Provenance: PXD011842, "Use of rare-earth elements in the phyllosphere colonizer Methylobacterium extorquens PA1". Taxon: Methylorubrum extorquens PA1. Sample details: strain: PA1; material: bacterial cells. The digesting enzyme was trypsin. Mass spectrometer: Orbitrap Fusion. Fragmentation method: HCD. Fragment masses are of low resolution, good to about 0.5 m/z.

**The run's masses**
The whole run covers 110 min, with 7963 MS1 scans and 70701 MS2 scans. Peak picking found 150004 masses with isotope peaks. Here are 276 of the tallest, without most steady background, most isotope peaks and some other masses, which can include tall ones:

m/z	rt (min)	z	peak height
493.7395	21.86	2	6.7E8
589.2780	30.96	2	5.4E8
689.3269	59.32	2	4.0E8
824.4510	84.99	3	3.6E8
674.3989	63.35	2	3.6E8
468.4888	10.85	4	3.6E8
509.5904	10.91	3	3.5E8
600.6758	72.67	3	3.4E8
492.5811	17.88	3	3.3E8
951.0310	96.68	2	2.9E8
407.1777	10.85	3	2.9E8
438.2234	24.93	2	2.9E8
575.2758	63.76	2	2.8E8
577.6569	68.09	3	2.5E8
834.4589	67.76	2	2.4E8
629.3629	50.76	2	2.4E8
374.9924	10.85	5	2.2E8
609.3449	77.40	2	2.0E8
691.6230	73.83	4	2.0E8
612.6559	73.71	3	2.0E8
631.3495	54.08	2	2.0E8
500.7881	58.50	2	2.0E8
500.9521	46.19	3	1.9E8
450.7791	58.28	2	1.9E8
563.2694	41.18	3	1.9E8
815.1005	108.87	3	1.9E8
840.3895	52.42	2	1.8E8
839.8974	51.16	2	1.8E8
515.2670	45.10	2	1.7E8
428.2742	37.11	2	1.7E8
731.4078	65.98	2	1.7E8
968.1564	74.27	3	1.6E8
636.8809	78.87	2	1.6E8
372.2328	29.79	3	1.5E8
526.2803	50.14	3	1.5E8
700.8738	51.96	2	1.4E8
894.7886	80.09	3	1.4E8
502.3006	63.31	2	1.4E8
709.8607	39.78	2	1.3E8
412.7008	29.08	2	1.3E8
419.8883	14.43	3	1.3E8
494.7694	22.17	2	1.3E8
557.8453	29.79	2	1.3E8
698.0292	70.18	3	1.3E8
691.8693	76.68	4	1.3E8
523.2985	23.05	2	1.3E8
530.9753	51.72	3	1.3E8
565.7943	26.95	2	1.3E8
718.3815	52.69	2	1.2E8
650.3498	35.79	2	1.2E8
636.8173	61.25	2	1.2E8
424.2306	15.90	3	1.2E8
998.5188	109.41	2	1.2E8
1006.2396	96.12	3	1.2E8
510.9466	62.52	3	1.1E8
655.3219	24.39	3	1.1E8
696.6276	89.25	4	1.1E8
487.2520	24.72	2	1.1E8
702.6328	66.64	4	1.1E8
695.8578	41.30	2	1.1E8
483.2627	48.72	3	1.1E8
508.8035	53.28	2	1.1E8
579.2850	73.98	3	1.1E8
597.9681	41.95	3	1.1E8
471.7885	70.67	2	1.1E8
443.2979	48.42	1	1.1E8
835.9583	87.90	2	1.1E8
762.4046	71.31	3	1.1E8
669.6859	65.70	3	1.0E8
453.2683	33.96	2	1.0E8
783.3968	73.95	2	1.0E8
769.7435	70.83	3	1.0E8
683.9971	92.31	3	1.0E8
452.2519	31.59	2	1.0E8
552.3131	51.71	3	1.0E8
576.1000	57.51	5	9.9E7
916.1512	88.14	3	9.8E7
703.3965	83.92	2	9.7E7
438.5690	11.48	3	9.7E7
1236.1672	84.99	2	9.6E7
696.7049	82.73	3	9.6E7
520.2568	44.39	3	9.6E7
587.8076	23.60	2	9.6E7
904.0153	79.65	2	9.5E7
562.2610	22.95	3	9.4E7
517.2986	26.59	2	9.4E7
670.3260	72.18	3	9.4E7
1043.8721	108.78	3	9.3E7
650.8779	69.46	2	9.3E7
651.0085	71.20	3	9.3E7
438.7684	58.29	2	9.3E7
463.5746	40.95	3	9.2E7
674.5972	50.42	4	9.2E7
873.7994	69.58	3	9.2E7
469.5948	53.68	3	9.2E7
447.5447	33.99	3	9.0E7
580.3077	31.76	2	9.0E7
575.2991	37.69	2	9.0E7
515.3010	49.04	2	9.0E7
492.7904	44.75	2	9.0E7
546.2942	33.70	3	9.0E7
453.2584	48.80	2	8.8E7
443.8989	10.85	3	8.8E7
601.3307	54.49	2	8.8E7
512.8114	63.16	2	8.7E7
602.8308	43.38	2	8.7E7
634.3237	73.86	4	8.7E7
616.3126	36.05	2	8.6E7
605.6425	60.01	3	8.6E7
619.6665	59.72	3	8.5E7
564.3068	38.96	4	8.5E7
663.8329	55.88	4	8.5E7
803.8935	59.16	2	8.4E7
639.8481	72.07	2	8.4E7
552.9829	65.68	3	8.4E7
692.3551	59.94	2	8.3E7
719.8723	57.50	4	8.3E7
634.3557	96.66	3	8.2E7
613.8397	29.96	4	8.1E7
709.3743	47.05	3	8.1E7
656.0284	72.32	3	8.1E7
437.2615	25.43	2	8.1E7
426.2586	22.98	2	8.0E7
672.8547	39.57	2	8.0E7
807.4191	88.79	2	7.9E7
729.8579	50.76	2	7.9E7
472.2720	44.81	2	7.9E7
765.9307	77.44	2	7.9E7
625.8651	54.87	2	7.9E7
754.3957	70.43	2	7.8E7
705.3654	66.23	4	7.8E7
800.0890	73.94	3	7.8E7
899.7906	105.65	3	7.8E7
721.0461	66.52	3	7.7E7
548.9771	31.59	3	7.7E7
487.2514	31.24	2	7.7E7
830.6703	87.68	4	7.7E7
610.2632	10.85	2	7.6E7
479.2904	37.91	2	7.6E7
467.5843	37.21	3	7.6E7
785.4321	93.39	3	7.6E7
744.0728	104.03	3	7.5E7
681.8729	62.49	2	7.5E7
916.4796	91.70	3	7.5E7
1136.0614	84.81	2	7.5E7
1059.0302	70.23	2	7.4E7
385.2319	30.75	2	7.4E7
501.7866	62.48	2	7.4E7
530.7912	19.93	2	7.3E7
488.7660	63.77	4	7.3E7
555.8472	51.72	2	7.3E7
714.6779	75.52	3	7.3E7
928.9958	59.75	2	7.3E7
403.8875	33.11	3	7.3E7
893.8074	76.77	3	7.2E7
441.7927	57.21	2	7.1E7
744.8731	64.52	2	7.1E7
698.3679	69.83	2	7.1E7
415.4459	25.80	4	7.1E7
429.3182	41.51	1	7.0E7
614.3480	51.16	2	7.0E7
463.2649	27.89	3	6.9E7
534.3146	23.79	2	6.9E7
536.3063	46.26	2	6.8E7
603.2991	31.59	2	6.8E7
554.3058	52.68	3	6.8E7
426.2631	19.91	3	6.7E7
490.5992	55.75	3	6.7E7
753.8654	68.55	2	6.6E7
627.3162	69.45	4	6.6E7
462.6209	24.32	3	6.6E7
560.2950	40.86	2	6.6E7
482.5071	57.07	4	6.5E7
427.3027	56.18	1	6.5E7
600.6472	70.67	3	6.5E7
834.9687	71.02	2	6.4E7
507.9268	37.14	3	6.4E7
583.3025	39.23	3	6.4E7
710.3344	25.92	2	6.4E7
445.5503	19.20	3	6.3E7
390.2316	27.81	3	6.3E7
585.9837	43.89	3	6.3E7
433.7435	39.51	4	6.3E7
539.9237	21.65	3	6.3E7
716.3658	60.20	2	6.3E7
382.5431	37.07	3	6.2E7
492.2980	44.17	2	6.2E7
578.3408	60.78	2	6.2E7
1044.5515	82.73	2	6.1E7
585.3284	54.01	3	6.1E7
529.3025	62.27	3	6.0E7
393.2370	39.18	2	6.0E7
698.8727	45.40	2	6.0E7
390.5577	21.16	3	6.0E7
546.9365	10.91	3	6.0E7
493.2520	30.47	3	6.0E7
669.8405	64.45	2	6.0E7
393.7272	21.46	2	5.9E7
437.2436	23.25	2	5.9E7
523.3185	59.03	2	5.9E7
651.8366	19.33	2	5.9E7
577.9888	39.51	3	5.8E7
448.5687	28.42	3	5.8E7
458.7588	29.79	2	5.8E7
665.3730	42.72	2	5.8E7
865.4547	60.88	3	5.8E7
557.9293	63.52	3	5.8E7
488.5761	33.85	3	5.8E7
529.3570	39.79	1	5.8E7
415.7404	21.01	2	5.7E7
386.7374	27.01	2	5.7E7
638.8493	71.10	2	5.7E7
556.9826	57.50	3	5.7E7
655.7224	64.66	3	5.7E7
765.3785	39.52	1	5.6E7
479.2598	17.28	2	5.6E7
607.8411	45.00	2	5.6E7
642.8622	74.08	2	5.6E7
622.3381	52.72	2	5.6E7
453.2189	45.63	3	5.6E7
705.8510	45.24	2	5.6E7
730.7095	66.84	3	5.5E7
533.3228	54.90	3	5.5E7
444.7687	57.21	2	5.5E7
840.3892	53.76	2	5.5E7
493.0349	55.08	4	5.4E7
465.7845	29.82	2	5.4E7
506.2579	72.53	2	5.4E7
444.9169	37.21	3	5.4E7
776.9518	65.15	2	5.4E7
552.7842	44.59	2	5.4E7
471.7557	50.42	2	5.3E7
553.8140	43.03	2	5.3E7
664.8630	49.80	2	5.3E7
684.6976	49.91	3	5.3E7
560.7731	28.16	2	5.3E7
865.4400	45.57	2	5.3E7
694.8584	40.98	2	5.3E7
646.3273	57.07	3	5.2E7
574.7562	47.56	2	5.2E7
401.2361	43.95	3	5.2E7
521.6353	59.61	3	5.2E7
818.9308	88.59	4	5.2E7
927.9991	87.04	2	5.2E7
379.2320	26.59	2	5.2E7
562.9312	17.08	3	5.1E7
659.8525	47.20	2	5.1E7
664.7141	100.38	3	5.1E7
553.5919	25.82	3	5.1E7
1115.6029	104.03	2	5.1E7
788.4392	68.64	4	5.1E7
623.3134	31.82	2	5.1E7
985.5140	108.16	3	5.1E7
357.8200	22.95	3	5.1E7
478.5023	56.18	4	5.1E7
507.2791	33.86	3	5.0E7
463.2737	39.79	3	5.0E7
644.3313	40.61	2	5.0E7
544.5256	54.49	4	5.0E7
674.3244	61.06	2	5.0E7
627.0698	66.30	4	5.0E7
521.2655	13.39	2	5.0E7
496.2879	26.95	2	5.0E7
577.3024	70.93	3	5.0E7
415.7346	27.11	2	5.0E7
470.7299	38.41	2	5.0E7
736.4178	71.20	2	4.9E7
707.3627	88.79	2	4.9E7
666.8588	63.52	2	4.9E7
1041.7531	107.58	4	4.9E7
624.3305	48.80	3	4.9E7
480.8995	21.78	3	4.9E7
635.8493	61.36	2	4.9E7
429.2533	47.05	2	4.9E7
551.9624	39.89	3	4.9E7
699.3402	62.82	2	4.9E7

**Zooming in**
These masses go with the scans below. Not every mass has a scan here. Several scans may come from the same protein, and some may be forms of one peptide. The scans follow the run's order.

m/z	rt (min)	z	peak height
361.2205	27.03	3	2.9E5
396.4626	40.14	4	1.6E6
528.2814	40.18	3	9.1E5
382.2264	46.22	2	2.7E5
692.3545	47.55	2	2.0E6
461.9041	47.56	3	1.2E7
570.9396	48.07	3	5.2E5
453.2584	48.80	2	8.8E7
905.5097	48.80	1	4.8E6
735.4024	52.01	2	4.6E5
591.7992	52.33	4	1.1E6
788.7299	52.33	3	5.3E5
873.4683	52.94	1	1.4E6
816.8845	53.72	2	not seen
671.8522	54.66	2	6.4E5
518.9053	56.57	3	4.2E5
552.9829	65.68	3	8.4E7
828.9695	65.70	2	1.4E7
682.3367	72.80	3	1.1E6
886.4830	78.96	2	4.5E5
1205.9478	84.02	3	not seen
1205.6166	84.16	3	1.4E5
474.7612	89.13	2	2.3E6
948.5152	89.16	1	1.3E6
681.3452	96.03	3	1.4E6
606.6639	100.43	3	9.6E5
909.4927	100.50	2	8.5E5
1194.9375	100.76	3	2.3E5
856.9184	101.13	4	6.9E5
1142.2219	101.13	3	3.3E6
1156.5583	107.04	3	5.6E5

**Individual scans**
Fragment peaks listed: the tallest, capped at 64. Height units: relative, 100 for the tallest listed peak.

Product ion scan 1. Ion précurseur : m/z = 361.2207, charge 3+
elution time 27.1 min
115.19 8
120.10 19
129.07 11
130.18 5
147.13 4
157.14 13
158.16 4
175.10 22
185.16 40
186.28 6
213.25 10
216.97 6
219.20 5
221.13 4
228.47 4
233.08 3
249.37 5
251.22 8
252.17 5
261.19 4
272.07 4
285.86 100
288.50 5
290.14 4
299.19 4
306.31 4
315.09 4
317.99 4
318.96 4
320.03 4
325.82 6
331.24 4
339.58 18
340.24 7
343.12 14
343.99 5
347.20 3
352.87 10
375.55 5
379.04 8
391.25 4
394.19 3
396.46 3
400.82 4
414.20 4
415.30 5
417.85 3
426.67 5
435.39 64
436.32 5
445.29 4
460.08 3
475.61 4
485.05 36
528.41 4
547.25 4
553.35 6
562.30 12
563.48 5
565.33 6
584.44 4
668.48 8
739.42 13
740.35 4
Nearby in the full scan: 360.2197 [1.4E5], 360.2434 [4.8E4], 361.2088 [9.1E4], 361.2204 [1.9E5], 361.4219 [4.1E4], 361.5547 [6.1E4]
Proposed sequence: IVIADARAPR
Est. probability: 99%
Source protein: Small ribosomal subunit protein bS16 (rpsP, A9W0G1, Methylorubrum extorquens)
Assigned peaks: 285.86 y(5)(2+) | 435.39 y(8)(2+) | 185.16 a(2) | 485.05 y(9)(2+) | 175.10 y(1) | 343.12 y(3) or y(6)(2+) | 739.42 b(7) | 157.14 y(1)-H2O | 213.25 b(2) | 740.35 b(7) isotope | 272.07 y(2)

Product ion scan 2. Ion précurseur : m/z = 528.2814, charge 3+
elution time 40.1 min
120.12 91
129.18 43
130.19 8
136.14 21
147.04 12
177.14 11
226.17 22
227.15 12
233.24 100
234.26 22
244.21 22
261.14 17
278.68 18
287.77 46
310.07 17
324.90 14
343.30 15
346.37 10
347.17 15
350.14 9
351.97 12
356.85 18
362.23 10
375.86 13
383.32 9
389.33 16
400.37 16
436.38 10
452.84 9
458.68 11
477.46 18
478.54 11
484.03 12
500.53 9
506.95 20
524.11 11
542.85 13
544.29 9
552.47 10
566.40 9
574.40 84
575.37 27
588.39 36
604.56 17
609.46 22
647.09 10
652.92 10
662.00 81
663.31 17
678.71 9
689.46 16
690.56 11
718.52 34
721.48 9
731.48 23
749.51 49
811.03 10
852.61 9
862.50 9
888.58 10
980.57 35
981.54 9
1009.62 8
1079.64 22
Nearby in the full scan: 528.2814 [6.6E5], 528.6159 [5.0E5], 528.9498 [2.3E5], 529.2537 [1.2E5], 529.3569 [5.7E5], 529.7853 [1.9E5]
Proposed sequence: FIDKVGAYDPMKAK
Est. probability: 99%
Source protein: Small ribosomal subunit protein bS16 (rpsP, A9W0G1, Methylorubrum extorquens)
Assigned peaks: 233.24 a(2) | 120.12 F immonium | 574.40 y(5) | 662.00 y(12)(2+) | 287.77 y(5)(2+) | 129.18 y(1)-H2O | 980.57 y(9) | 718.52 y(13)(2+) | 575.37 y(5) isotope | 731.48 b(7) | 1079.64 y(10) | 136.14 Y immonium | 477.46 y(4) | 261.14 b(2) | 604.56 y(11)(2+) | 689.46 y(6) | 147.04 y(1) | 346.37 y(3) | 981.54 y(9) isotope | 852.61 y(7) | 1009.62 b(9)

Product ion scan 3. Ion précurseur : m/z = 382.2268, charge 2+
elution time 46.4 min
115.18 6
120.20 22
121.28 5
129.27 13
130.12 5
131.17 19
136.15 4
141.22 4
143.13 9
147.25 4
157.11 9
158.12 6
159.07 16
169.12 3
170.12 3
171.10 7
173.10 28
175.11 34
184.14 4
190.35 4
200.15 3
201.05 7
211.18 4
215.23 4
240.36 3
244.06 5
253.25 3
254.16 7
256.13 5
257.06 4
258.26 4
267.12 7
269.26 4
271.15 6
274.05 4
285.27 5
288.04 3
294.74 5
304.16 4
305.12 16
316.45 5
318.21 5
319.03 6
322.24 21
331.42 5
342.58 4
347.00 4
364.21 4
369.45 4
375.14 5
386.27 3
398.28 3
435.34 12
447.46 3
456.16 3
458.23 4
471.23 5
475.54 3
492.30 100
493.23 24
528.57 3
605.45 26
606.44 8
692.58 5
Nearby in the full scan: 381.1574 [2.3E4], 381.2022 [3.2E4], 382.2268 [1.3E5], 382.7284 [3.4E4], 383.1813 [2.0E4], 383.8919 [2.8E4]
Proposed sequence: ASIGIFR
Est. probability: 99%
Source protein: TolC family outer membrane protein (KEC54_26850, A0AAX3WGI4, Methylorubrum extorquens)
Assigned peaks: 492.30 y(4) | 175.11 y(1) | 605.45 y(5) | 493.23 y(4) isotope | 120.20 F immonium | 322.24 y(2) | 131.17 a(2) | 305.12 y(2)-NH3 | 159.07 b(2) | 435.34 y(3) | 157.11 y(1)-H2O | 606.44 y(5) isotope | 254.16 b(3)-H2O | 304.16 y(2)-H2O

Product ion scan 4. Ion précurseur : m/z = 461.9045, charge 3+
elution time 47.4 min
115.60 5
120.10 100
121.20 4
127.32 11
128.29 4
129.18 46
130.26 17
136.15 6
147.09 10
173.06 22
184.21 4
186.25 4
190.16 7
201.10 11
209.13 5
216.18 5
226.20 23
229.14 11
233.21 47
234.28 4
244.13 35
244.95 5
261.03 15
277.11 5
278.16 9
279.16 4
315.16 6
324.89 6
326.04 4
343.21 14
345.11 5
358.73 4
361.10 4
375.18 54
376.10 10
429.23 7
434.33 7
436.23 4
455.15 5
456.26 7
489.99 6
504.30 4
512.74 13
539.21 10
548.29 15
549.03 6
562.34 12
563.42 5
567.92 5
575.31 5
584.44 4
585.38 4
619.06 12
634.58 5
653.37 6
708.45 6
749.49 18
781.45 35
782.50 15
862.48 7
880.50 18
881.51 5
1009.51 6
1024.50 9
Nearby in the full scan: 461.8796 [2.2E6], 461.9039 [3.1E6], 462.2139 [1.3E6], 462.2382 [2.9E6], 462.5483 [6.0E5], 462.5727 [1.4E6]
Against scan 2, this peptide measures about 199.13 Da lighter. Shared peaks include that scan's b(9) and y(1). Shifted by that mass: that scan's y(4) to 278.16 (y(2) here), y(5) to 375.18 (y(3) here), y(7) to 653.37 (y(5) here), y(9) to 781.45 (y(7) here), y(10) to 880.50 (y(8) here).
Proposed sequence: FIDKVGAYDPMK
Est. probability: 99%
Source protein: Small ribosomal subunit protein bS16 (rpsP, A9W0G1, Methylorubrum extorquens)
Assigned peaks: 120.10 F immonium | 375.18 y(3) | 233.21 a(2) | 129.18 y(1)-H2O | 781.45 y(7) | 880.50 y(8) | 261.03 b(2) or y(2)-NH3 | 782.50 y(7) isotope | 619.06 y(11)(2+) | 562.34 y(10)(2+) | 147.09 y(1) | 278.16 y(2) | 653.37 y(5) | 1009.51 b(9) | 136.15 Y immonium | 881.51 y(8) isotope | 504.30 b(4)

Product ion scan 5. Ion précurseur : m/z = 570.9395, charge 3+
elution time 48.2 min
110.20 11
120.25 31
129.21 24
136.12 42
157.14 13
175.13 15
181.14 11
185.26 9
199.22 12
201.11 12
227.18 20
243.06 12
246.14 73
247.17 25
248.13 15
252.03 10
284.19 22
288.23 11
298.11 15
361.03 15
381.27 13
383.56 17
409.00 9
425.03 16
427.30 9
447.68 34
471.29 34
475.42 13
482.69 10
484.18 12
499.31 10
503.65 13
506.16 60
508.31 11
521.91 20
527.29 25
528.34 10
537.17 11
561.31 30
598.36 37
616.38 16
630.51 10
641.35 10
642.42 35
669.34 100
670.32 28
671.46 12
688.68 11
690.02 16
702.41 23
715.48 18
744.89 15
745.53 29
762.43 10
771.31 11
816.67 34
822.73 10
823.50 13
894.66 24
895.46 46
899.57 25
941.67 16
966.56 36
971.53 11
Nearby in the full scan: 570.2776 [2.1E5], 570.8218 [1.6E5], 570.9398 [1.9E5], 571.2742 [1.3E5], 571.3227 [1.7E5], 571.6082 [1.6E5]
Proposed sequence: RYADYPEAFAGWHK
Est. probability: 99%
Source protein: Cytochrome c oxidase subunit 1 (Mchl_3586, B7KVJ8, Methylorubrum extorquens)
Assigned peaks: 669.34 b(5) | 506.16 b(4) | 895.46 b(7) | 136.12 Y immonium | 598.36 y(5) | 966.56 b(8) | 120.25 F immonium | 745.53 y(6) | 670.32 b(5) isotope | 527.29 y(4) | 129.21 a(1) or y(1)-H2O | 284.19 y(2) | 521.91 y(9)(2+) | 110.20 H immonium | 641.35 a(5) | 528.34 y(4) isotope | 409.00 y(7)(2+)

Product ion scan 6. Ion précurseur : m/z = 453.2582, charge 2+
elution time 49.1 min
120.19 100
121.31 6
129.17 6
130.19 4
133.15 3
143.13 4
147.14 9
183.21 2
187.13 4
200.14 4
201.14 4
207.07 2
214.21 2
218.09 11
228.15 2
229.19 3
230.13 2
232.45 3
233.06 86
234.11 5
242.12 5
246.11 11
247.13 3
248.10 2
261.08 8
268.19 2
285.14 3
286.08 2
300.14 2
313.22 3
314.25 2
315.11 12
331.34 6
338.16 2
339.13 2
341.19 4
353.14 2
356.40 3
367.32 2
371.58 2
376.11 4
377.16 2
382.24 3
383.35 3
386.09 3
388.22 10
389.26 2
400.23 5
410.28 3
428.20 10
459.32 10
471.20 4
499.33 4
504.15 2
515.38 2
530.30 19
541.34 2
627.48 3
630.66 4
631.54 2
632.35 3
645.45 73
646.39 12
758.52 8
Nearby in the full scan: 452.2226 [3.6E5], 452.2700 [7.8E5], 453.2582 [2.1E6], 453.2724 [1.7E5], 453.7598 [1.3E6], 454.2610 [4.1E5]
Proposed sequence: FLDAAGLAK
Est. probability: 99%
Source protein: Small ribosomal subunit protein bS16 (rpsP, A9W0G1, Methylorubrum extorquens)
Assigned peaks: 233.06 a(2) | 645.45 y(7) | 530.30 y(6) | 646.39 y(7) isotope | 218.09 y(2) | 459.32 y(5) | 388.22 y(4) | 147.14 y(1) | 758.52 y(8) | 261.08 b(2) | 331.34 y(3) | 129.17 y(1)-H2O | 376.11 b(3) | 201.14 y(2)-NH3 | 200.14 y(2)-H2O | 313.22 y(3)-H2O | 627.48 y(7)-H2O | 389.26 y(4) isotope

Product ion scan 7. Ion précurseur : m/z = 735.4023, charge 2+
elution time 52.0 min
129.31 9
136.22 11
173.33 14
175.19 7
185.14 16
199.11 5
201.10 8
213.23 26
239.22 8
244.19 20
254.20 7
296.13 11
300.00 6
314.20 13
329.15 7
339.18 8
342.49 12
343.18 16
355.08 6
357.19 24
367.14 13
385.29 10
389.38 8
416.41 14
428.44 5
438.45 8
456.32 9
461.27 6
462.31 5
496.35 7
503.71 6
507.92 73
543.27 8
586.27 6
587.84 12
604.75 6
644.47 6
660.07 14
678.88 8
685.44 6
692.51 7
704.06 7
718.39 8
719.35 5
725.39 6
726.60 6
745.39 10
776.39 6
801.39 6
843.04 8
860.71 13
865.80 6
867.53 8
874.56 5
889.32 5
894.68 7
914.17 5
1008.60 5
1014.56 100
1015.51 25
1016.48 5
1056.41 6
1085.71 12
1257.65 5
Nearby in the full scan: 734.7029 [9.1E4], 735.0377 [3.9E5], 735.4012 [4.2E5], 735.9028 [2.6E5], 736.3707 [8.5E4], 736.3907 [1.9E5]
Proposed sequence: IVTAAPGDTVEGLAR
Est. probability: 99%
Source protein: Peptidase M48 domain-containing protein (TK0001_2420, A0A2N9ANZ3, Methylorubrum extorquens)
Assigned peaks: 1014.56 y(10) | 507.92 y(10)(2+) | 213.23 b(2) | 1015.51 y(10) isotope | 185.14 a(2) | 416.41 y(4) | 314.20 b(3) | 367.14 b(4)-H2O | 1085.71 y(11) | 296.13 b(3)-H2O | 385.29 b(4) | 745.39 y(7) | 456.32 b(5) | 438.45 b(5)-H2O | 543.27 y(11)(2+) | 678.88 y(14)(2+) | 175.19 y(1) | 644.47 y(6) | 725.39 b(8) | 1257.65 y(13) | 428.44 a(5)

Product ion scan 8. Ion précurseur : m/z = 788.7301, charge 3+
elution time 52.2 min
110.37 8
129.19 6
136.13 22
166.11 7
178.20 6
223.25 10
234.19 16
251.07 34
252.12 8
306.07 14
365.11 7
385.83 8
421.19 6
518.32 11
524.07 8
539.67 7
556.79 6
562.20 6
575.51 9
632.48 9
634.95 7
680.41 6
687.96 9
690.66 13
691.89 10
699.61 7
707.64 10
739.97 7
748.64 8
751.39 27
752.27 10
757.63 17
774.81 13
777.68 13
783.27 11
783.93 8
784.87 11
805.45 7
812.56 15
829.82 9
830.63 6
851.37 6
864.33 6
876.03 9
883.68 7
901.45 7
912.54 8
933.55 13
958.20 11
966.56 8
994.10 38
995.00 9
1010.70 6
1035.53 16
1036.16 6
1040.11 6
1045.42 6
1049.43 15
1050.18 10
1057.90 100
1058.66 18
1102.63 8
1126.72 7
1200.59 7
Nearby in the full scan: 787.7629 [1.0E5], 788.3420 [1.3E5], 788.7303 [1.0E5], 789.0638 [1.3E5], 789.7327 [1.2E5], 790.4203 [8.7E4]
Proposed sequence: LHQATRPGESADYSYLGPVFR
Est. probability: 99%
Source protein: ATP phosphoribosyltransferase regulatory subunit (KEC54_08665, A0AAX3WJA5, Methylorubrum extorquens)
Assigned peaks: 1057.90 y(19)(2+) | 251.07 b(2) | 751.39 y(20)(3+) | 136.13 Y immonium | 757.63 b(14)(2+) | 958.20 y(17)(2+) | 518.32 y(4) | 223.25 a(2) | 707.64 b(6) | 632.48 b(12)(2+) | 687.96 y(12)(2+) | 829.82 y(15)(2+) or b(15)-H2O(2+) | 421.19 y(3) | 851.37 y(7)

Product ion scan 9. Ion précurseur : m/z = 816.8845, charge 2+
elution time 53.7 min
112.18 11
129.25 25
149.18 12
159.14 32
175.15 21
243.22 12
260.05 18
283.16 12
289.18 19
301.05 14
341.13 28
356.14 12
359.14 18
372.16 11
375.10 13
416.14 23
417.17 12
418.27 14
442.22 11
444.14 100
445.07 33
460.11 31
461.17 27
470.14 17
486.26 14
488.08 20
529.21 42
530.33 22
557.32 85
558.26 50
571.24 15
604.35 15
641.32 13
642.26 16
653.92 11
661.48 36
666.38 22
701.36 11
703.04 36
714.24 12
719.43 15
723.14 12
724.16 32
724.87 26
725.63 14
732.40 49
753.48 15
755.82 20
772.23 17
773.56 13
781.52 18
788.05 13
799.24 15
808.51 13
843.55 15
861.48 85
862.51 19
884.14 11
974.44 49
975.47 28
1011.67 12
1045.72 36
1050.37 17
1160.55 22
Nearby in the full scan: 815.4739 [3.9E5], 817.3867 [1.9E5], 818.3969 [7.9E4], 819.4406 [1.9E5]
Proposed sequence: ATWNDAIEAGSVENR
Est. probability: 99%
Source protein: Peptidase M48 domain-containing protein (TK0001_2420, A0A2N9ANZ3, Methylorubrum extorquens)
Assigned peaks: 861.48 y(8) | 974.44 y(9) | 732.40 y(7) | 1045.72 y(10) | 661.48 y(6) | 159.14 W immonium | 341.13 b(3)-H2O | 975.47 y(9) isotope | 1160.55 y(11) | 175.15 y(1) | 488.08 y(9)(2+) | 862.51 y(8) isotope | 289.18 y(2) | 781.52 y(14)(2+) | 359.14 b(3) | 642.26 b(6)-NH3 | 571.24 b(5)-NH3 | 604.35 y(5) | 418.27 y(3) | 641.32 b(6)-H2O

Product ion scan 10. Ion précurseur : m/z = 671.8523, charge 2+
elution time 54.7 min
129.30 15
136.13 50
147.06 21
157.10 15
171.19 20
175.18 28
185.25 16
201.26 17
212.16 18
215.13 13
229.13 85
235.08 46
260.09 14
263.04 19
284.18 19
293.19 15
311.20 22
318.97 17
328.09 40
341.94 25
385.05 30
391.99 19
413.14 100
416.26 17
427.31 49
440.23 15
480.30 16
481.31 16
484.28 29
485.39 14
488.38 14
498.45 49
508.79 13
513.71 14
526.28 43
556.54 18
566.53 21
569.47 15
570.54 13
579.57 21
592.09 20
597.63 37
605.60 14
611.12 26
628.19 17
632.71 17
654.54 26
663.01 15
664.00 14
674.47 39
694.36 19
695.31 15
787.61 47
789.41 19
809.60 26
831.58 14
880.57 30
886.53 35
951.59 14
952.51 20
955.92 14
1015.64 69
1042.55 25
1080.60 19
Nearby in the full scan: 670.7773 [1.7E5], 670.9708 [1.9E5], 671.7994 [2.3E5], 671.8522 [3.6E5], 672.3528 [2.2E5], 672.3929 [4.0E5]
Proposed sequence: NNVEVLEEQLR
Est. probability: 99%
Source protein: TolC family outer membrane protein (KEC54_26850, A0AAX3WGI4, Methylorubrum extorquens)
Assigned peaks: 229.13 b(2) | 1015.64 y(8) | 787.61 y(6) | 328.09 b(3) | 674.47 y(5) | 886.53 y(7) | 175.18 y(1) | 311.20 b(3)-NH3 | 212.16 b(2)-NH3 | 416.26 y(3) | 157.10 y(1)-H2O | 663.01 precursor-H2O(2+) | 440.23 b(4)-NH3

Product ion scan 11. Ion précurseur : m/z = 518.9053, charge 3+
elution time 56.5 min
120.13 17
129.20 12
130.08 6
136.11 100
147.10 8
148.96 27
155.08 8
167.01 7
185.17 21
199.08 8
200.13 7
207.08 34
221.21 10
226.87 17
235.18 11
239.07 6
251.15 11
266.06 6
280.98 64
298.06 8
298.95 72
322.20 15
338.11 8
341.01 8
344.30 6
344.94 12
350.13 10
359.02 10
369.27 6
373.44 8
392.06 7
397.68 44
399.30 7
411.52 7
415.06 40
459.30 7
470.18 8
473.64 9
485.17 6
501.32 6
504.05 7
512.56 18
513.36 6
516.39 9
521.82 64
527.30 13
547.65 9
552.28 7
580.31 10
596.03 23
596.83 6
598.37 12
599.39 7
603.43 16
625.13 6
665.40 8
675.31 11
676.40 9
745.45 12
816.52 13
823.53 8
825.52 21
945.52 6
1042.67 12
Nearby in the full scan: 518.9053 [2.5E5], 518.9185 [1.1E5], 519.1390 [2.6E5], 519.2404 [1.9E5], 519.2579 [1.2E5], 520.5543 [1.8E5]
Relative to scan 5, the neutral mass is about 156.10 Da lighter. Shared peaks include that scan's y(4), y(5), y(6) and y(9)(2+). Shifted by that mass: that scan's b(4) to 350.13 (b(3) here).
Proposed sequence: YADYPEAFAGWHK
Est. probability: 99%
Source protein: Cytochrome c oxidase subunit 1 (Mchl_3586, B7KVJ8, Methylorubrum extorquens)
Assigned peaks: 136.11 Y immonium | 521.82 y(9)(2+) | 207.08 a(2) | 120.13 F immonium | 603.43 y(10)(2+) | 322.20 a(3) | 816.52 y(7) | 527.30 y(4) | 745.45 y(6) | 1042.67 y(9) | 598.37 y(5) | 129.20 y(1)-H2O | 235.18 b(2) | 350.13 b(3) | 580.31 y(5)-H2O | 473.64 y(8)(2+) | 470.18 y(3) or b(8)-H2O(2+) | 373.44 y(6)(2+) | 147.10 y(1) | 945.52 y(8)

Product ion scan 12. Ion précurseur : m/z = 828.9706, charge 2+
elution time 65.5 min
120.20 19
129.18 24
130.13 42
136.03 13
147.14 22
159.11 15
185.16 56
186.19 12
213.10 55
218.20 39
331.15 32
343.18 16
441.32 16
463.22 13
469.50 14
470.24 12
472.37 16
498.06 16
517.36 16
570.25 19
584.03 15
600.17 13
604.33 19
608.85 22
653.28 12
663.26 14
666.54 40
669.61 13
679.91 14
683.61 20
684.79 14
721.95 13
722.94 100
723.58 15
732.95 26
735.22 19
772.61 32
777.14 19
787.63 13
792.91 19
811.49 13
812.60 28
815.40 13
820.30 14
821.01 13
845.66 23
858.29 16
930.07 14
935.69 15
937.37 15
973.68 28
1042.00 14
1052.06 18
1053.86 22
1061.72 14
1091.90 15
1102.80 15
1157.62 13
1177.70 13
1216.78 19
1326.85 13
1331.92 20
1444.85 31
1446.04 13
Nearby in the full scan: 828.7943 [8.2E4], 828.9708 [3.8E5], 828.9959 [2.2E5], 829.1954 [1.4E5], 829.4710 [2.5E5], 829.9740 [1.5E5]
Proposed sequence: IVLDNEKIQSWLAK
Est. probability: 99%
Source protein: Small ribosomal subunit protein bS16 (rpsP, A9W0G1, Methylorubrum extorquens)
Assigned peaks: 722.94 y(12)(2+) | 185.16 a(2) | 213.10 b(2) | 130.13 y(1)-NH3 | 666.54 y(11)(2+) or b(6)-H2O | 218.20 y(2) | 331.15 y(3) | 772.61 y(13)(2+) | 1444.85 y(12) | 812.60 b(7) | 973.68 y(8) | 129.18 y(1)-H2O | 845.66 y(7) | 1053.86 b(9) | 608.85 y(10)(2+) | 147.14 y(1) | 1331.92 y(11) | 604.33 y(5) | 1216.78 y(10) | 517.36 y(4) | 441.32 b(4) | 159.11 W immonium | 1102.80 y(9) | 820.30 precursor-H2O(2+) | 1446.04 y(12) isotope | 1326.85 b(11)

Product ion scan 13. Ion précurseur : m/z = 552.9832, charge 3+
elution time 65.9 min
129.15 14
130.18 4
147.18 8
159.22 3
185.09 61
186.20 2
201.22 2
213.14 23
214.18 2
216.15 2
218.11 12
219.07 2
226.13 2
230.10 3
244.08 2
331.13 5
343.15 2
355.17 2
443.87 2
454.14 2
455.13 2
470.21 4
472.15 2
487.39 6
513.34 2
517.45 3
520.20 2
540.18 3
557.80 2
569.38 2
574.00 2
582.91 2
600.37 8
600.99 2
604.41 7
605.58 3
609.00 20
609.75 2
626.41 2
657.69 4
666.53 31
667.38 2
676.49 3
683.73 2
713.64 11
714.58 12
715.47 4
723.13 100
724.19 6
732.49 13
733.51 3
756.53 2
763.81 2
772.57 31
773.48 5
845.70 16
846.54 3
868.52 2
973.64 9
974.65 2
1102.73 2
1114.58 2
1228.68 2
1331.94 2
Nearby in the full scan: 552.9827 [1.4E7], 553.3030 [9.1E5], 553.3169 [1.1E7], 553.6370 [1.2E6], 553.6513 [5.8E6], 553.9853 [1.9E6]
Same neutral mass as scan 12, at another charge and at about the same time. Shared peaks include scan 12's y(4), y(5), y(7), y(8), y(9), y(10)(2+), y(12)(2+) and y(13)(2+).
Proposed sequence: IVLDNEKIQSWLAK
Est. probability: 99%
Source protein: Small ribosomal subunit protein bS16 (rpsP, A9W0G1, Methylorubrum extorquens)
Assigned peaks: 723.13 y(12)(2+) | 185.09 a(2) | 772.57 y(13)(2+) | 666.53 y(11)(2+) | 213.14 b(2) | 609.00 y(10)(2+) | 845.70 y(7) | 129.15 y(1)-H2O | 732.49 y(6) | 218.11 y(2) | 973.64 y(8) | 147.18 y(1) | 604.41 y(5) | 487.39 y(8)(2+) | 331.13 y(3) | 517.45 y(4) | 605.58 y(5) isotope | 846.54 y(7) isotope | 159.22 W immonium | 733.51 y(6) isotope | 1102.73 y(9) | 974.65 y(8) isotope

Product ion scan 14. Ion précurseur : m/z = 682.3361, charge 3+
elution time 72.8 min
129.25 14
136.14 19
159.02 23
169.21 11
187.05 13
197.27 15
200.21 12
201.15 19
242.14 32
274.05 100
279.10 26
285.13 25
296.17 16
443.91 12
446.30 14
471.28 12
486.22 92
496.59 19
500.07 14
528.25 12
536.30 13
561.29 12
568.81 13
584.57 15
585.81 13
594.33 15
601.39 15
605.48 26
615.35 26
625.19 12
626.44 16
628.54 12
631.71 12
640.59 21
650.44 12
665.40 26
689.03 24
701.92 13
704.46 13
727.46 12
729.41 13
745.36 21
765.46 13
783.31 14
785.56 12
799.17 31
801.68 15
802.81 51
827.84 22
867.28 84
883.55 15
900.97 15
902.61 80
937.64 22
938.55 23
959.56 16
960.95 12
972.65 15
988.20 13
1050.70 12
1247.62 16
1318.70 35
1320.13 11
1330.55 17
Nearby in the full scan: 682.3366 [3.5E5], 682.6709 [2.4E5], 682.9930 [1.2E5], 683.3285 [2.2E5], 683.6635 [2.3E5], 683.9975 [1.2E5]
Proposed sequence: AGLAENLFRLDEDDPDVR
Est. probability: 99%
Source protein: Transcriptional regulator, TetR family (Mchl_4471, B7KND0, Methylorubrum extorquens)
Assigned peaks: 274.05 y(2) | 486.22 y(4) | 867.28 y(14)(2+) | 902.61 y(15)(2+) | 802.81 y(13)(2+) | 242.14 b(3) | 665.40 b(12)(2+) | 615.35 y(10)(2+) | 285.13 a(4) | 689.03 y(11)(2+) | 745.36 y(12)(2+) | 601.39 y(5) | 972.65 b(9) | 528.25 a(6) or y(9)-H2O(2+)

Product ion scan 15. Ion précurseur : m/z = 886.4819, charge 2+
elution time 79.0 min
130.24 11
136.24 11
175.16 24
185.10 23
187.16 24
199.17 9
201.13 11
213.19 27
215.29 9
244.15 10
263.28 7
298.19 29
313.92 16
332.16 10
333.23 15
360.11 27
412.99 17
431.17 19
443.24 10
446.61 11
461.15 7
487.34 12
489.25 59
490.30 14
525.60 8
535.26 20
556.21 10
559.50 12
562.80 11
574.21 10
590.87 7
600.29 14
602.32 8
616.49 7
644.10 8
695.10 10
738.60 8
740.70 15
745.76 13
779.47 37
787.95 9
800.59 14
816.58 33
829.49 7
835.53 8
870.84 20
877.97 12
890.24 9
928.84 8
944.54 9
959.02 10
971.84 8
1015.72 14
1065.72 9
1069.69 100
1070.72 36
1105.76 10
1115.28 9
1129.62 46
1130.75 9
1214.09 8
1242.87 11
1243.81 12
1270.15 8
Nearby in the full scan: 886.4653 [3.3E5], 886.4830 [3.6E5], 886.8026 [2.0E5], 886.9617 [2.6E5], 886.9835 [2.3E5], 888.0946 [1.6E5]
Proposed sequence: TTLDVLNAQQELLSAR
Est. probability: 99%
Source protein: TolC family outer membrane protein (KEC54_26850, A0AAX3WGI4, Methylorubrum extorquens)
Assigned peaks: 1129.62 y(10) | 816.58 y(7) | 298.19 b(3)-H2O | 175.16 y(1) or a(2) | 185.10 b(2)-H2O | 431.17 b(4) | 333.23 y(3) | 1015.72 y(9) | 559.50 y(5) | 1130.75 y(10) isotope | 944.54 y(8)

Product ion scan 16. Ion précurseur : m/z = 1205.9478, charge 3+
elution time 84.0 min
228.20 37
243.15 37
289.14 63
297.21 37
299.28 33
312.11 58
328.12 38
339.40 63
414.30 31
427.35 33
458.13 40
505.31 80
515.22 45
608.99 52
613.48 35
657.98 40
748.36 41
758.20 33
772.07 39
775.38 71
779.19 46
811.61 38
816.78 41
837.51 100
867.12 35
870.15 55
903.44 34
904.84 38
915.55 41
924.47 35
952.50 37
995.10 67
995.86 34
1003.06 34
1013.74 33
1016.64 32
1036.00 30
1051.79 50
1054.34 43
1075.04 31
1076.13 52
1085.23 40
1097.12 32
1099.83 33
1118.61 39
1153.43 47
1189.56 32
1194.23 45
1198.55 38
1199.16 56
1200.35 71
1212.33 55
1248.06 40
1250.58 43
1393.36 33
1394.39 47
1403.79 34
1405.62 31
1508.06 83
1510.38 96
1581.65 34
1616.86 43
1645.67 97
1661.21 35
Proposed sequence: IGGVGASGPIN[Deamidated]LTTRPGGAGLTINQNVFDGFQTDNR
Est. probability: 30%
Alternatives: IGGVGASGPINLTTRPGGAGLTINQN[Deamidated]VFDGFQTDNR, 30%; IGGVGASGPINLTTRPGGAGLTIN[Deamidated]QNVFDGFQTDNR, 15%; another sequence or form, 25%
Positional isomers that this scan does not fully resolve.
Source protein: TolC family outer membrane protein (KEC54_26850, A0AAX3WGI4, Methylorubrum extorquens), if the peptide is right
Assigned peaks (best match): 837.51 y(7) | 1645.67 y(32)(2+) | 505.31 y(4) | 1200.35 precursor-H2O(3+) | 289.14 y(2) | 1616.86 y(31)(2+) | 1198.55 y(10) | 952.50 y(8) | 228.20 b(3) | 924.47 b(11) or b(21)(2+) | 1581.65 y(30)(2+) | 1189.56 y(22)(2+)

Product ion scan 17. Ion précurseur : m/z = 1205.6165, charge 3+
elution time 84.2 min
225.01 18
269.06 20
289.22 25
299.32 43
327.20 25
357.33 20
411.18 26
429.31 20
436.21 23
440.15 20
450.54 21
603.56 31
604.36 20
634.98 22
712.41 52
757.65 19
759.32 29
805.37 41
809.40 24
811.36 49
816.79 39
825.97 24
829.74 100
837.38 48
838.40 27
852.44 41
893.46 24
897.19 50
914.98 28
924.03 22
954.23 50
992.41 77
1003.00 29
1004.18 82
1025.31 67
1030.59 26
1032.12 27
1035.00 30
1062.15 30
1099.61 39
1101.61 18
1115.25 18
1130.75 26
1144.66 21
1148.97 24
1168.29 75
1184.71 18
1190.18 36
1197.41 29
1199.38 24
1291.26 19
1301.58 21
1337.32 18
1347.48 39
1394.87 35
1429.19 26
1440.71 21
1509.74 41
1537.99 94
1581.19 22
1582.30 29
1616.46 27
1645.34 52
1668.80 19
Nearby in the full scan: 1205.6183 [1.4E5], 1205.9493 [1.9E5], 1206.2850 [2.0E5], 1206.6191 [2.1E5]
Proposed sequence: IGGVGASGPINLTTRPGGAGLTINQNVFDGFQTDNR
Est. probability: 90%
Source protein: TolC family outer membrane protein (KEC54_26850, A0AAX3WGI4, Methylorubrum extorquens)
Assigned peaks: 1168.29 y(35)(3+) | 1025.31 y(29)(3+) or y(19)-H2O(2+) | 837.38 y(7) | 1099.61 y(9) | 1394.87 b(15) | 914.98 b(21)-H2O(2+) | 1616.46 y(31)(2+) | 838.40 y(7) isotope | 289.22 y(2) | 327.20 b(4) | 809.40 b(10) | 924.03 b(21)(2+) | 1581.19 y(30)(2+) | 1440.71 y(12)

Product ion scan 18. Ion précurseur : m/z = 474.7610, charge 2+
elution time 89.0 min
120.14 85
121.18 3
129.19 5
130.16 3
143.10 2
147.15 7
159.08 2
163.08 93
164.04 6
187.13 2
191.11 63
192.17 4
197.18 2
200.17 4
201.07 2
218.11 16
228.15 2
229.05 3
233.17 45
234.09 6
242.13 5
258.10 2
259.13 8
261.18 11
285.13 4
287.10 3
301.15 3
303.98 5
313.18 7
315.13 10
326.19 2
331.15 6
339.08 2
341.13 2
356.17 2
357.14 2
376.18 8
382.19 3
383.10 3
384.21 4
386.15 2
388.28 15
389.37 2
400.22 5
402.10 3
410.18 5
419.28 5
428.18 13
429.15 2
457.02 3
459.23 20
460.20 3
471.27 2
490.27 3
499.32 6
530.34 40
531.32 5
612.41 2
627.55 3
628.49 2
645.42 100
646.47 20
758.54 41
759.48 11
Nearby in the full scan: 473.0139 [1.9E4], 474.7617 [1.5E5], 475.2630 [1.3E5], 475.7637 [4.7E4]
Relative to scan 6, this peptide measures about 43.01 Da heavier. Recurring here: that scan's y(1), y(2), y(3), y(4), y(5), y(6), y(7) and y(8). Shifted by that mass: that scan's b(3) to 419.28.
Proposed sequence: [Carbamyl]-FLDAAGLAK
Est. probability: 85%
Alternatives: another sequence or form, 15%
Source protein: Small ribosomal subunit protein bS16 (rpsP, A9W0G1, Methylorubrum extorquens)
Assigned peaks: 645.42 y(7) | 163.08 a(1) | 120.14 F immonium | 191.11 b(1) | 758.54 y(8) | 530.34 y(6) | 646.47 y(7) isotope | 459.23 y(5) | 218.11 y(2) | 388.28 y(4) | 759.48 y(8) isotope | 147.15 y(1) | 331.15 y(3) | 419.28 b(3) | 129.19 y(1)-H2O | 531.32 y(6) isotope | 200.17 y(2)-H2O | 460.20 y(5) isotope | 490.27 b(4) | 389.37 y(4) isotope

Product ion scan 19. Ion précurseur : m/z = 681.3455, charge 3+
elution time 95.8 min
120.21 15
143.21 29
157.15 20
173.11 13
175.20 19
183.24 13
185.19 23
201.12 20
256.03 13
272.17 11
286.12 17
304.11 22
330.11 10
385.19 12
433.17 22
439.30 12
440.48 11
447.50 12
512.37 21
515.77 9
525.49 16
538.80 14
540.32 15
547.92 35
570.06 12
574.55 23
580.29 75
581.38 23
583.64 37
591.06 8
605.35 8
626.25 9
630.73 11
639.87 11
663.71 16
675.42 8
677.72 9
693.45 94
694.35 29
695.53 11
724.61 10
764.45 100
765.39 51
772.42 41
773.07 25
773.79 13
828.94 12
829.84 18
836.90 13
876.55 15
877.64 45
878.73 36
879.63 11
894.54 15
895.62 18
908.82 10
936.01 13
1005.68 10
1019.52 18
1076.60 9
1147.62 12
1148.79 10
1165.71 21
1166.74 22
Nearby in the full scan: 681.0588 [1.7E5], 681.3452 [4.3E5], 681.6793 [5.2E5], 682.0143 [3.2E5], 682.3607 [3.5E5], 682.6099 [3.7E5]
Proposed sequence: EAGLTHDGLEAALALFEER
Est. probability: 99%
Source protein: ATP phosphoribosyltransferase regulatory subunit (KEC54_08665, A0AAX3WJA5, Methylorubrum extorquens)
Assigned peaks: 764.45 y(6) | 693.45 y(5) | 580.29 y(4) | 765.39 y(6) isotope | 877.64 y(7) | 583.64 b(12)(2+) | 547.92 b(11)(2+) | 694.35 y(5) isotope | 581.38 y(4) isotope | 574.55 b(12)-H2O(2+) or y(10)(2+) | 433.17 y(3) | 304.11 y(2) | 512.37 b(10)(2+) | 1165.71 b(12) | 201.12 b(2) | 157.15 y(1)-H2O | 175.20 y(1) | 1019.52 y(9) | 286.12 y(2)-H2O | 894.54 b(9) | 120.21 F immonium | 538.80 b(11)-H2O(2+) | 836.90 y(15)(2+) | 173.11 a(2) | 1147.62 b(12)-H2O | 639.87 b(13)(2+) | 591.06 b(6)-H2O

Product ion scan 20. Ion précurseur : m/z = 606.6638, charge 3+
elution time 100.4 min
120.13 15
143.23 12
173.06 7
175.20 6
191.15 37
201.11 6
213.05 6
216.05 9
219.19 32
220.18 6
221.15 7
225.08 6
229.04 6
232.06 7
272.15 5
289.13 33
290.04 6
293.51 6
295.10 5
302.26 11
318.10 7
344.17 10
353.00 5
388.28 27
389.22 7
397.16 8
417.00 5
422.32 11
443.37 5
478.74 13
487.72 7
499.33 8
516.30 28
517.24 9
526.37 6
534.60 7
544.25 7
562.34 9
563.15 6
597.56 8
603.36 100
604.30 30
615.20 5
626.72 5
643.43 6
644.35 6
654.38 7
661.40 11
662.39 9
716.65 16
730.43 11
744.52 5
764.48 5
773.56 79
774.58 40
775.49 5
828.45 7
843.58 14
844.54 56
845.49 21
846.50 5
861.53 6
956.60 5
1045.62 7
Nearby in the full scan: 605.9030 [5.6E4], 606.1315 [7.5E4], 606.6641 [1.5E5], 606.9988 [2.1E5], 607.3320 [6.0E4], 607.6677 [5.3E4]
Proposed sequence: AFVEDVLSIAGISQVGGR
Est. probability: 99%
Source protein: ATP phosphoribosyltransferase regulatory subunit (KEC54_08665, A0AAX3WJA5, Methylorubrum extorquens)
Assigned peaks: 603.36 y(6) | 773.56 y(8) | 844.54 y(9) | 774.58 y(8) isotope | 191.15 a(2) | 289.13 y(3) | 219.19 b(2) | 604.30 y(6) isotope | 516.30 y(5) | 388.28 y(4) | 845.49 y(9) isotope | 120.13 F immonium | 843.58 b(8)-H2O | 302.26 y(6)(2+) | 661.40 b(6) | 517.24 y(5) isotope | 562.34 b(5) | 499.33 y(5)-NH3 | 1045.62 b(10) | 544.25 b(5)-H2O | 318.10 b(3) | 389.22 y(4) isotope | 861.53 b(8) | 201.11 b(2)-H2O | 175.20 y(1) | 956.60 b(9)-H2O

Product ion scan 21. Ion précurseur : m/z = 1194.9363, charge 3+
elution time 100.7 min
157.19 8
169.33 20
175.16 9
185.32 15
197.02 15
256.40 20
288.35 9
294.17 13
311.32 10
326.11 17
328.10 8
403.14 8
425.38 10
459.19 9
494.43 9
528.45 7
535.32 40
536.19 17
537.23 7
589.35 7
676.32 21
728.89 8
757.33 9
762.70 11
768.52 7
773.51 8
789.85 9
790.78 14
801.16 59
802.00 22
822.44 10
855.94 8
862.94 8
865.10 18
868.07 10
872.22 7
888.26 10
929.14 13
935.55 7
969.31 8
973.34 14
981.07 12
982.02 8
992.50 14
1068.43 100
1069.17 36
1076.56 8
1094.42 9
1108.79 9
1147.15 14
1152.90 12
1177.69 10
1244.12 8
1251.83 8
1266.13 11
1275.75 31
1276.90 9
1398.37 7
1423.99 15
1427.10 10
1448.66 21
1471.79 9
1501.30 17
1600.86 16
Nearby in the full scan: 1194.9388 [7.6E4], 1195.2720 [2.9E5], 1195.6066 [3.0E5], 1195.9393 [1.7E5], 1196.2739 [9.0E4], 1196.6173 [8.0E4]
Proposed sequence: LSAHFSAC[Carbamidomethyl]GYVPASPPVLQPVEPFLELSGEDIR
Est. probability: 90%
Source protein: ATP phosphoribosyltransferase regulatory subunit (KEC54_08665, A0AAX3WJA5, Methylorubrum extorquens)
Assigned peaks: 1068.43 y(19)(2+) | 801.16 y(14)(2+) | 1275.75 y(11) | 1448.66 b(14) | 676.32 y(6) | 865.10 y(15)(2+) | 1600.86 y(14) | 1147.15 y(21)(2+) | 1094.42 b(10) | 288.35 y(2) | 175.16 y(1) | 157.19 y(1)-H2O | 1076.56 b(10)-H2O | 773.51 b(15)(2+) | 403.14 y(3) | 528.45 a(5) | 589.35 y(5)

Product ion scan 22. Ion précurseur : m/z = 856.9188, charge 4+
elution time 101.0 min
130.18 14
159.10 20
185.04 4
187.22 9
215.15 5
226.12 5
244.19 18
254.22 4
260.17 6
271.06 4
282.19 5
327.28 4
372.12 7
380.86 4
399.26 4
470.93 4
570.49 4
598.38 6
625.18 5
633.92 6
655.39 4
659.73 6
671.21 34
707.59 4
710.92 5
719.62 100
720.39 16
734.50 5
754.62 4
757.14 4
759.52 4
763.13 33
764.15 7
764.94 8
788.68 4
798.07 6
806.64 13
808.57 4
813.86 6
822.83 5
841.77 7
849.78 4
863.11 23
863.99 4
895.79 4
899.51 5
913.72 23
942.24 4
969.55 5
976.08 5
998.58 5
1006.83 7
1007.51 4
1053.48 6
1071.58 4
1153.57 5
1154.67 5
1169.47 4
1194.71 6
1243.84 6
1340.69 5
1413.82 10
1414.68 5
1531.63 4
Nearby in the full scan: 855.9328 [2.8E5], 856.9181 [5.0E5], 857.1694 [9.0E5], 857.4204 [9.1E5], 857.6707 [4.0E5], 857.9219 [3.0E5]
Proposed sequence: AADNPWGEGATTLEWTLSSPPPFHQFETLPK
Est. probability: 90%
Source protein: Cytochrome c oxidase subunit 1 (Mchl_3586, B7KVJ8, Methylorubrum extorquens)
Assigned peaks: 719.62 y(12)(2+) | 671.21 y(11)(2+) | 763.13 y(13)(2+) | 863.11 y(15)(2+) | 913.72 y(16)(2+) | 159.10 W immonium | 244.19 y(2) | 130.18 y(1)-NH3 | 806.64 y(14)(2+) | 1413.82 b(14) | 372.12 b(4) | 1006.83 y(17)(2+) | 1243.84 y(10) | 734.50 y(6) | 1153.57 b(12)-H2O | 1154.67 b(12)-NH3 | 969.55 b(10) | 1414.68 b(14) isotope | 942.24 b(18)-H2O(2+) | 655.39 b(6)

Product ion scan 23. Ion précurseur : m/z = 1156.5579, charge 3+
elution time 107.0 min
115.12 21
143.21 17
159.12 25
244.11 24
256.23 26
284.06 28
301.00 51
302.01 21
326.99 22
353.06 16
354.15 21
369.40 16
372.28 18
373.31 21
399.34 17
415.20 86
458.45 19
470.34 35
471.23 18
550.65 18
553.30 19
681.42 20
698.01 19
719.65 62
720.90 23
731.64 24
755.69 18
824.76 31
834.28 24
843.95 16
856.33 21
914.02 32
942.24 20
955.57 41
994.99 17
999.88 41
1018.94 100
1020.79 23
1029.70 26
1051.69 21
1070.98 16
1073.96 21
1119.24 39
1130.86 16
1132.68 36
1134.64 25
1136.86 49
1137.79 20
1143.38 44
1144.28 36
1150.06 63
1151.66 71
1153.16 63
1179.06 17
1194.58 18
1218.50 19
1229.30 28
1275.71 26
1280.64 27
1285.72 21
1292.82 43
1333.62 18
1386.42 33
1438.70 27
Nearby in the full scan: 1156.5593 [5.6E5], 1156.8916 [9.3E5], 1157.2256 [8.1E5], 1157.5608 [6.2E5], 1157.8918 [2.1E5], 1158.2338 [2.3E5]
Proposed sequence: [Carbamyl]-AADNPWGEGATTLEWTLSSPPPFHQFETLPK
Est. probability: 40%
Alternatives: another sequence or form, 60%
Source protein: Cytochrome c oxidase subunit 1 (Mchl_3586, B7KVJ8, Methylorubrum extorquens), if the peptide is right
Assigned peaks: 1018.94 y(27)(3+) | 415.20 b(4) | 719.65 y(12)(2+) | 301.00 b(3) | 1292.82 y(23)(2+) | 1438.70 b(14)-H2O | 159.12 W immonium | 244.11 y(2) | 115.12 b(1) | 856.33 a(8) or y(23)-H2O(3+) | 458.45 y(4) | 1070.98 y(18)(2+)

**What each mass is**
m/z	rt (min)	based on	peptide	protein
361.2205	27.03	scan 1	IVIADARAPR	rpsP
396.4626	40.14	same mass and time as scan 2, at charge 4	FIDKVGAYDPMKAK	rpsP
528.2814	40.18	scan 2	FIDKVGAYDPMKAK	rpsP
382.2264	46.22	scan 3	ASIGIFR	TolC family outer membrane protein (A0AAX3WGI4)
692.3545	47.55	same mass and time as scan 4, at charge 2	FIDKVGAYDPMK	rpsP
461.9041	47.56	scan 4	FIDKVGAYDPMK	rpsP
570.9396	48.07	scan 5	RYADYPEAFAGWHK	Cytochrome c oxidase subunit 1 (B7KVJ8)
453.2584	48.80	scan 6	FLDAAGLAK	rpsP
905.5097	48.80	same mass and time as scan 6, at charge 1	FLDAAGLAK	rpsP
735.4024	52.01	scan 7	IVTAAPGDTVEGLAR	Peptidase M48 domain-containing protein (A0A2N9ANZ3)
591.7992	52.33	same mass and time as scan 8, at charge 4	LHQATRPGESADYSYLGPVFR	ATP phosphoribosyltransferase regulatory subunit (A0AAX3WJA5)
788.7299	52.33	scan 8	LHQATRPGESADYSYLGPVFR	ATP phosphoribosyltransferase regulatory subunit (A0AAX3WJA5)
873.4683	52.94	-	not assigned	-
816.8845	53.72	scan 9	ATWNDAIEAGSVENR	Peptidase M48 domain-containing protein (A0A2N9ANZ3)
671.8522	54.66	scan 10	NNVEVLEEQLR	TolC family outer membrane protein (A0AAX3WGI4)
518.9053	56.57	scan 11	YADYPEAFAGWHK	Cytochrome c oxidase subunit 1 (B7KVJ8)
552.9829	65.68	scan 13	IVLDNEKIQSWLAK	rpsP
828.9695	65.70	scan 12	IVLDNEKIQSWLAK	rpsP
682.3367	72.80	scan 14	AGLAENLFRLDEDDPDVR	Transcriptional regulator, TetR family (B7KND0)
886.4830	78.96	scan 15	TTLDVLNAQQELLSAR	TolC family outer membrane protein (A0AAX3WGI4)
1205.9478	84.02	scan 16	IGGVGASGPIN[Deamidated]LTTRPGGAGLTINQNVFDGFQTDNR (only a guess)	TolC family outer membrane protein (A0AAX3WGI4), if the peptide is right
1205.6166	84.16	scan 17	IGGVGASGPINLTTRPGGAGLTINQNVFDGFQTDNR	TolC family outer membrane protein (A0AAX3WGI4)
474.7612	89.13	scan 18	[Carbamyl]-FLDAAGLAK	rpsP
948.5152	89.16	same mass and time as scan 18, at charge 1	[Carbamyl]-FLDAAGLAK	rpsP
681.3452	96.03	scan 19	EAGLTHDGLEAALALFEER	ATP phosphoribosyltransferase regulatory subunit (A0AAX3WJA5)
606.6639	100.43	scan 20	AFVEDVLSIAGISQVGGR	ATP phosphoribosyltransferase regulatory subunit (A0AAX3WJA5)
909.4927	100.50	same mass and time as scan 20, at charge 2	AFVEDVLSIAGISQVGGR	ATP phosphoribosyltransferase regulatory subunit (A0AAX3WJA5)
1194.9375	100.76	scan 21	LSAHFSAC[Carbamidomethyl]GYVPASPPVLQPVEPFLELSGEDIR	ATP phosphoribosyltransferase regulatory subunit (A0AAX3WJA5)
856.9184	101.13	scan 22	AADNPWGEGATTLEWTLSSPPPFHQFETLPK	Cytochrome c oxidase subunit 1 (B7KVJ8)
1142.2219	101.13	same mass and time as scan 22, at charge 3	AADNPWGEGATTLEWTLSSPPPFHQFETLPK	Cytochrome c oxidase subunit 1 (B7KVJ8)
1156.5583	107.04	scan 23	[Carbamyl]-AADNPWGEGATTLEWTLSSPPPFHQFETLPK (only a guess)	Cytochrome c oxidase subunit 1 (B7KVJ8), if the peptide is right

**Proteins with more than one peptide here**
- Scans 1, 2, 4, 6, 12, 13 and 18: 5 peptides of Small ribosomal subunit protein bS16 (rpsP, A9W0G1, Methylorubrum extorquens). These scans cover residues 20-29, 33-46, 52-65 and 76-84 of its 120 residues.
- Scans 3, 10, 15 and 17: 4 peptides of TolC family outer membrane protein (KEC54_26850, A0AAX3WGI4, Methylorubrum extorquens). These scans cover residues 124-159, 204-214, 253-259 and 430-445 of its 503 residues. Scan 16 may belong here too.
- Scans 5, 11 and 22: 3 peptides of Cytochrome c oxidase subunit 1 (Mchl_3586, B7KVJ8, Methylorubrum extorquens). These scans cover residues 462-475 and 505-535 of its 542 residues. Scan 23 may belong here too.
- Scans 7 and 9: 2 peptides of Peptidase M48 domain-containing protein (TK0001_2420, A0A2N9ANZ3, Methylorubrum extorquens). These scans cover residues 365-379 and 451-465 of its 500 residues.
- Scans 8, 19, 20 and 21: 4 peptides of ATP phosphoribosyltransferase regulatory subunit (KEC54_08665, A0AAX3WJA5, Methylorubrum extorquens). These scans cover residues 20-52, 79-99, 211-228 and 282-300 of its 387 residues.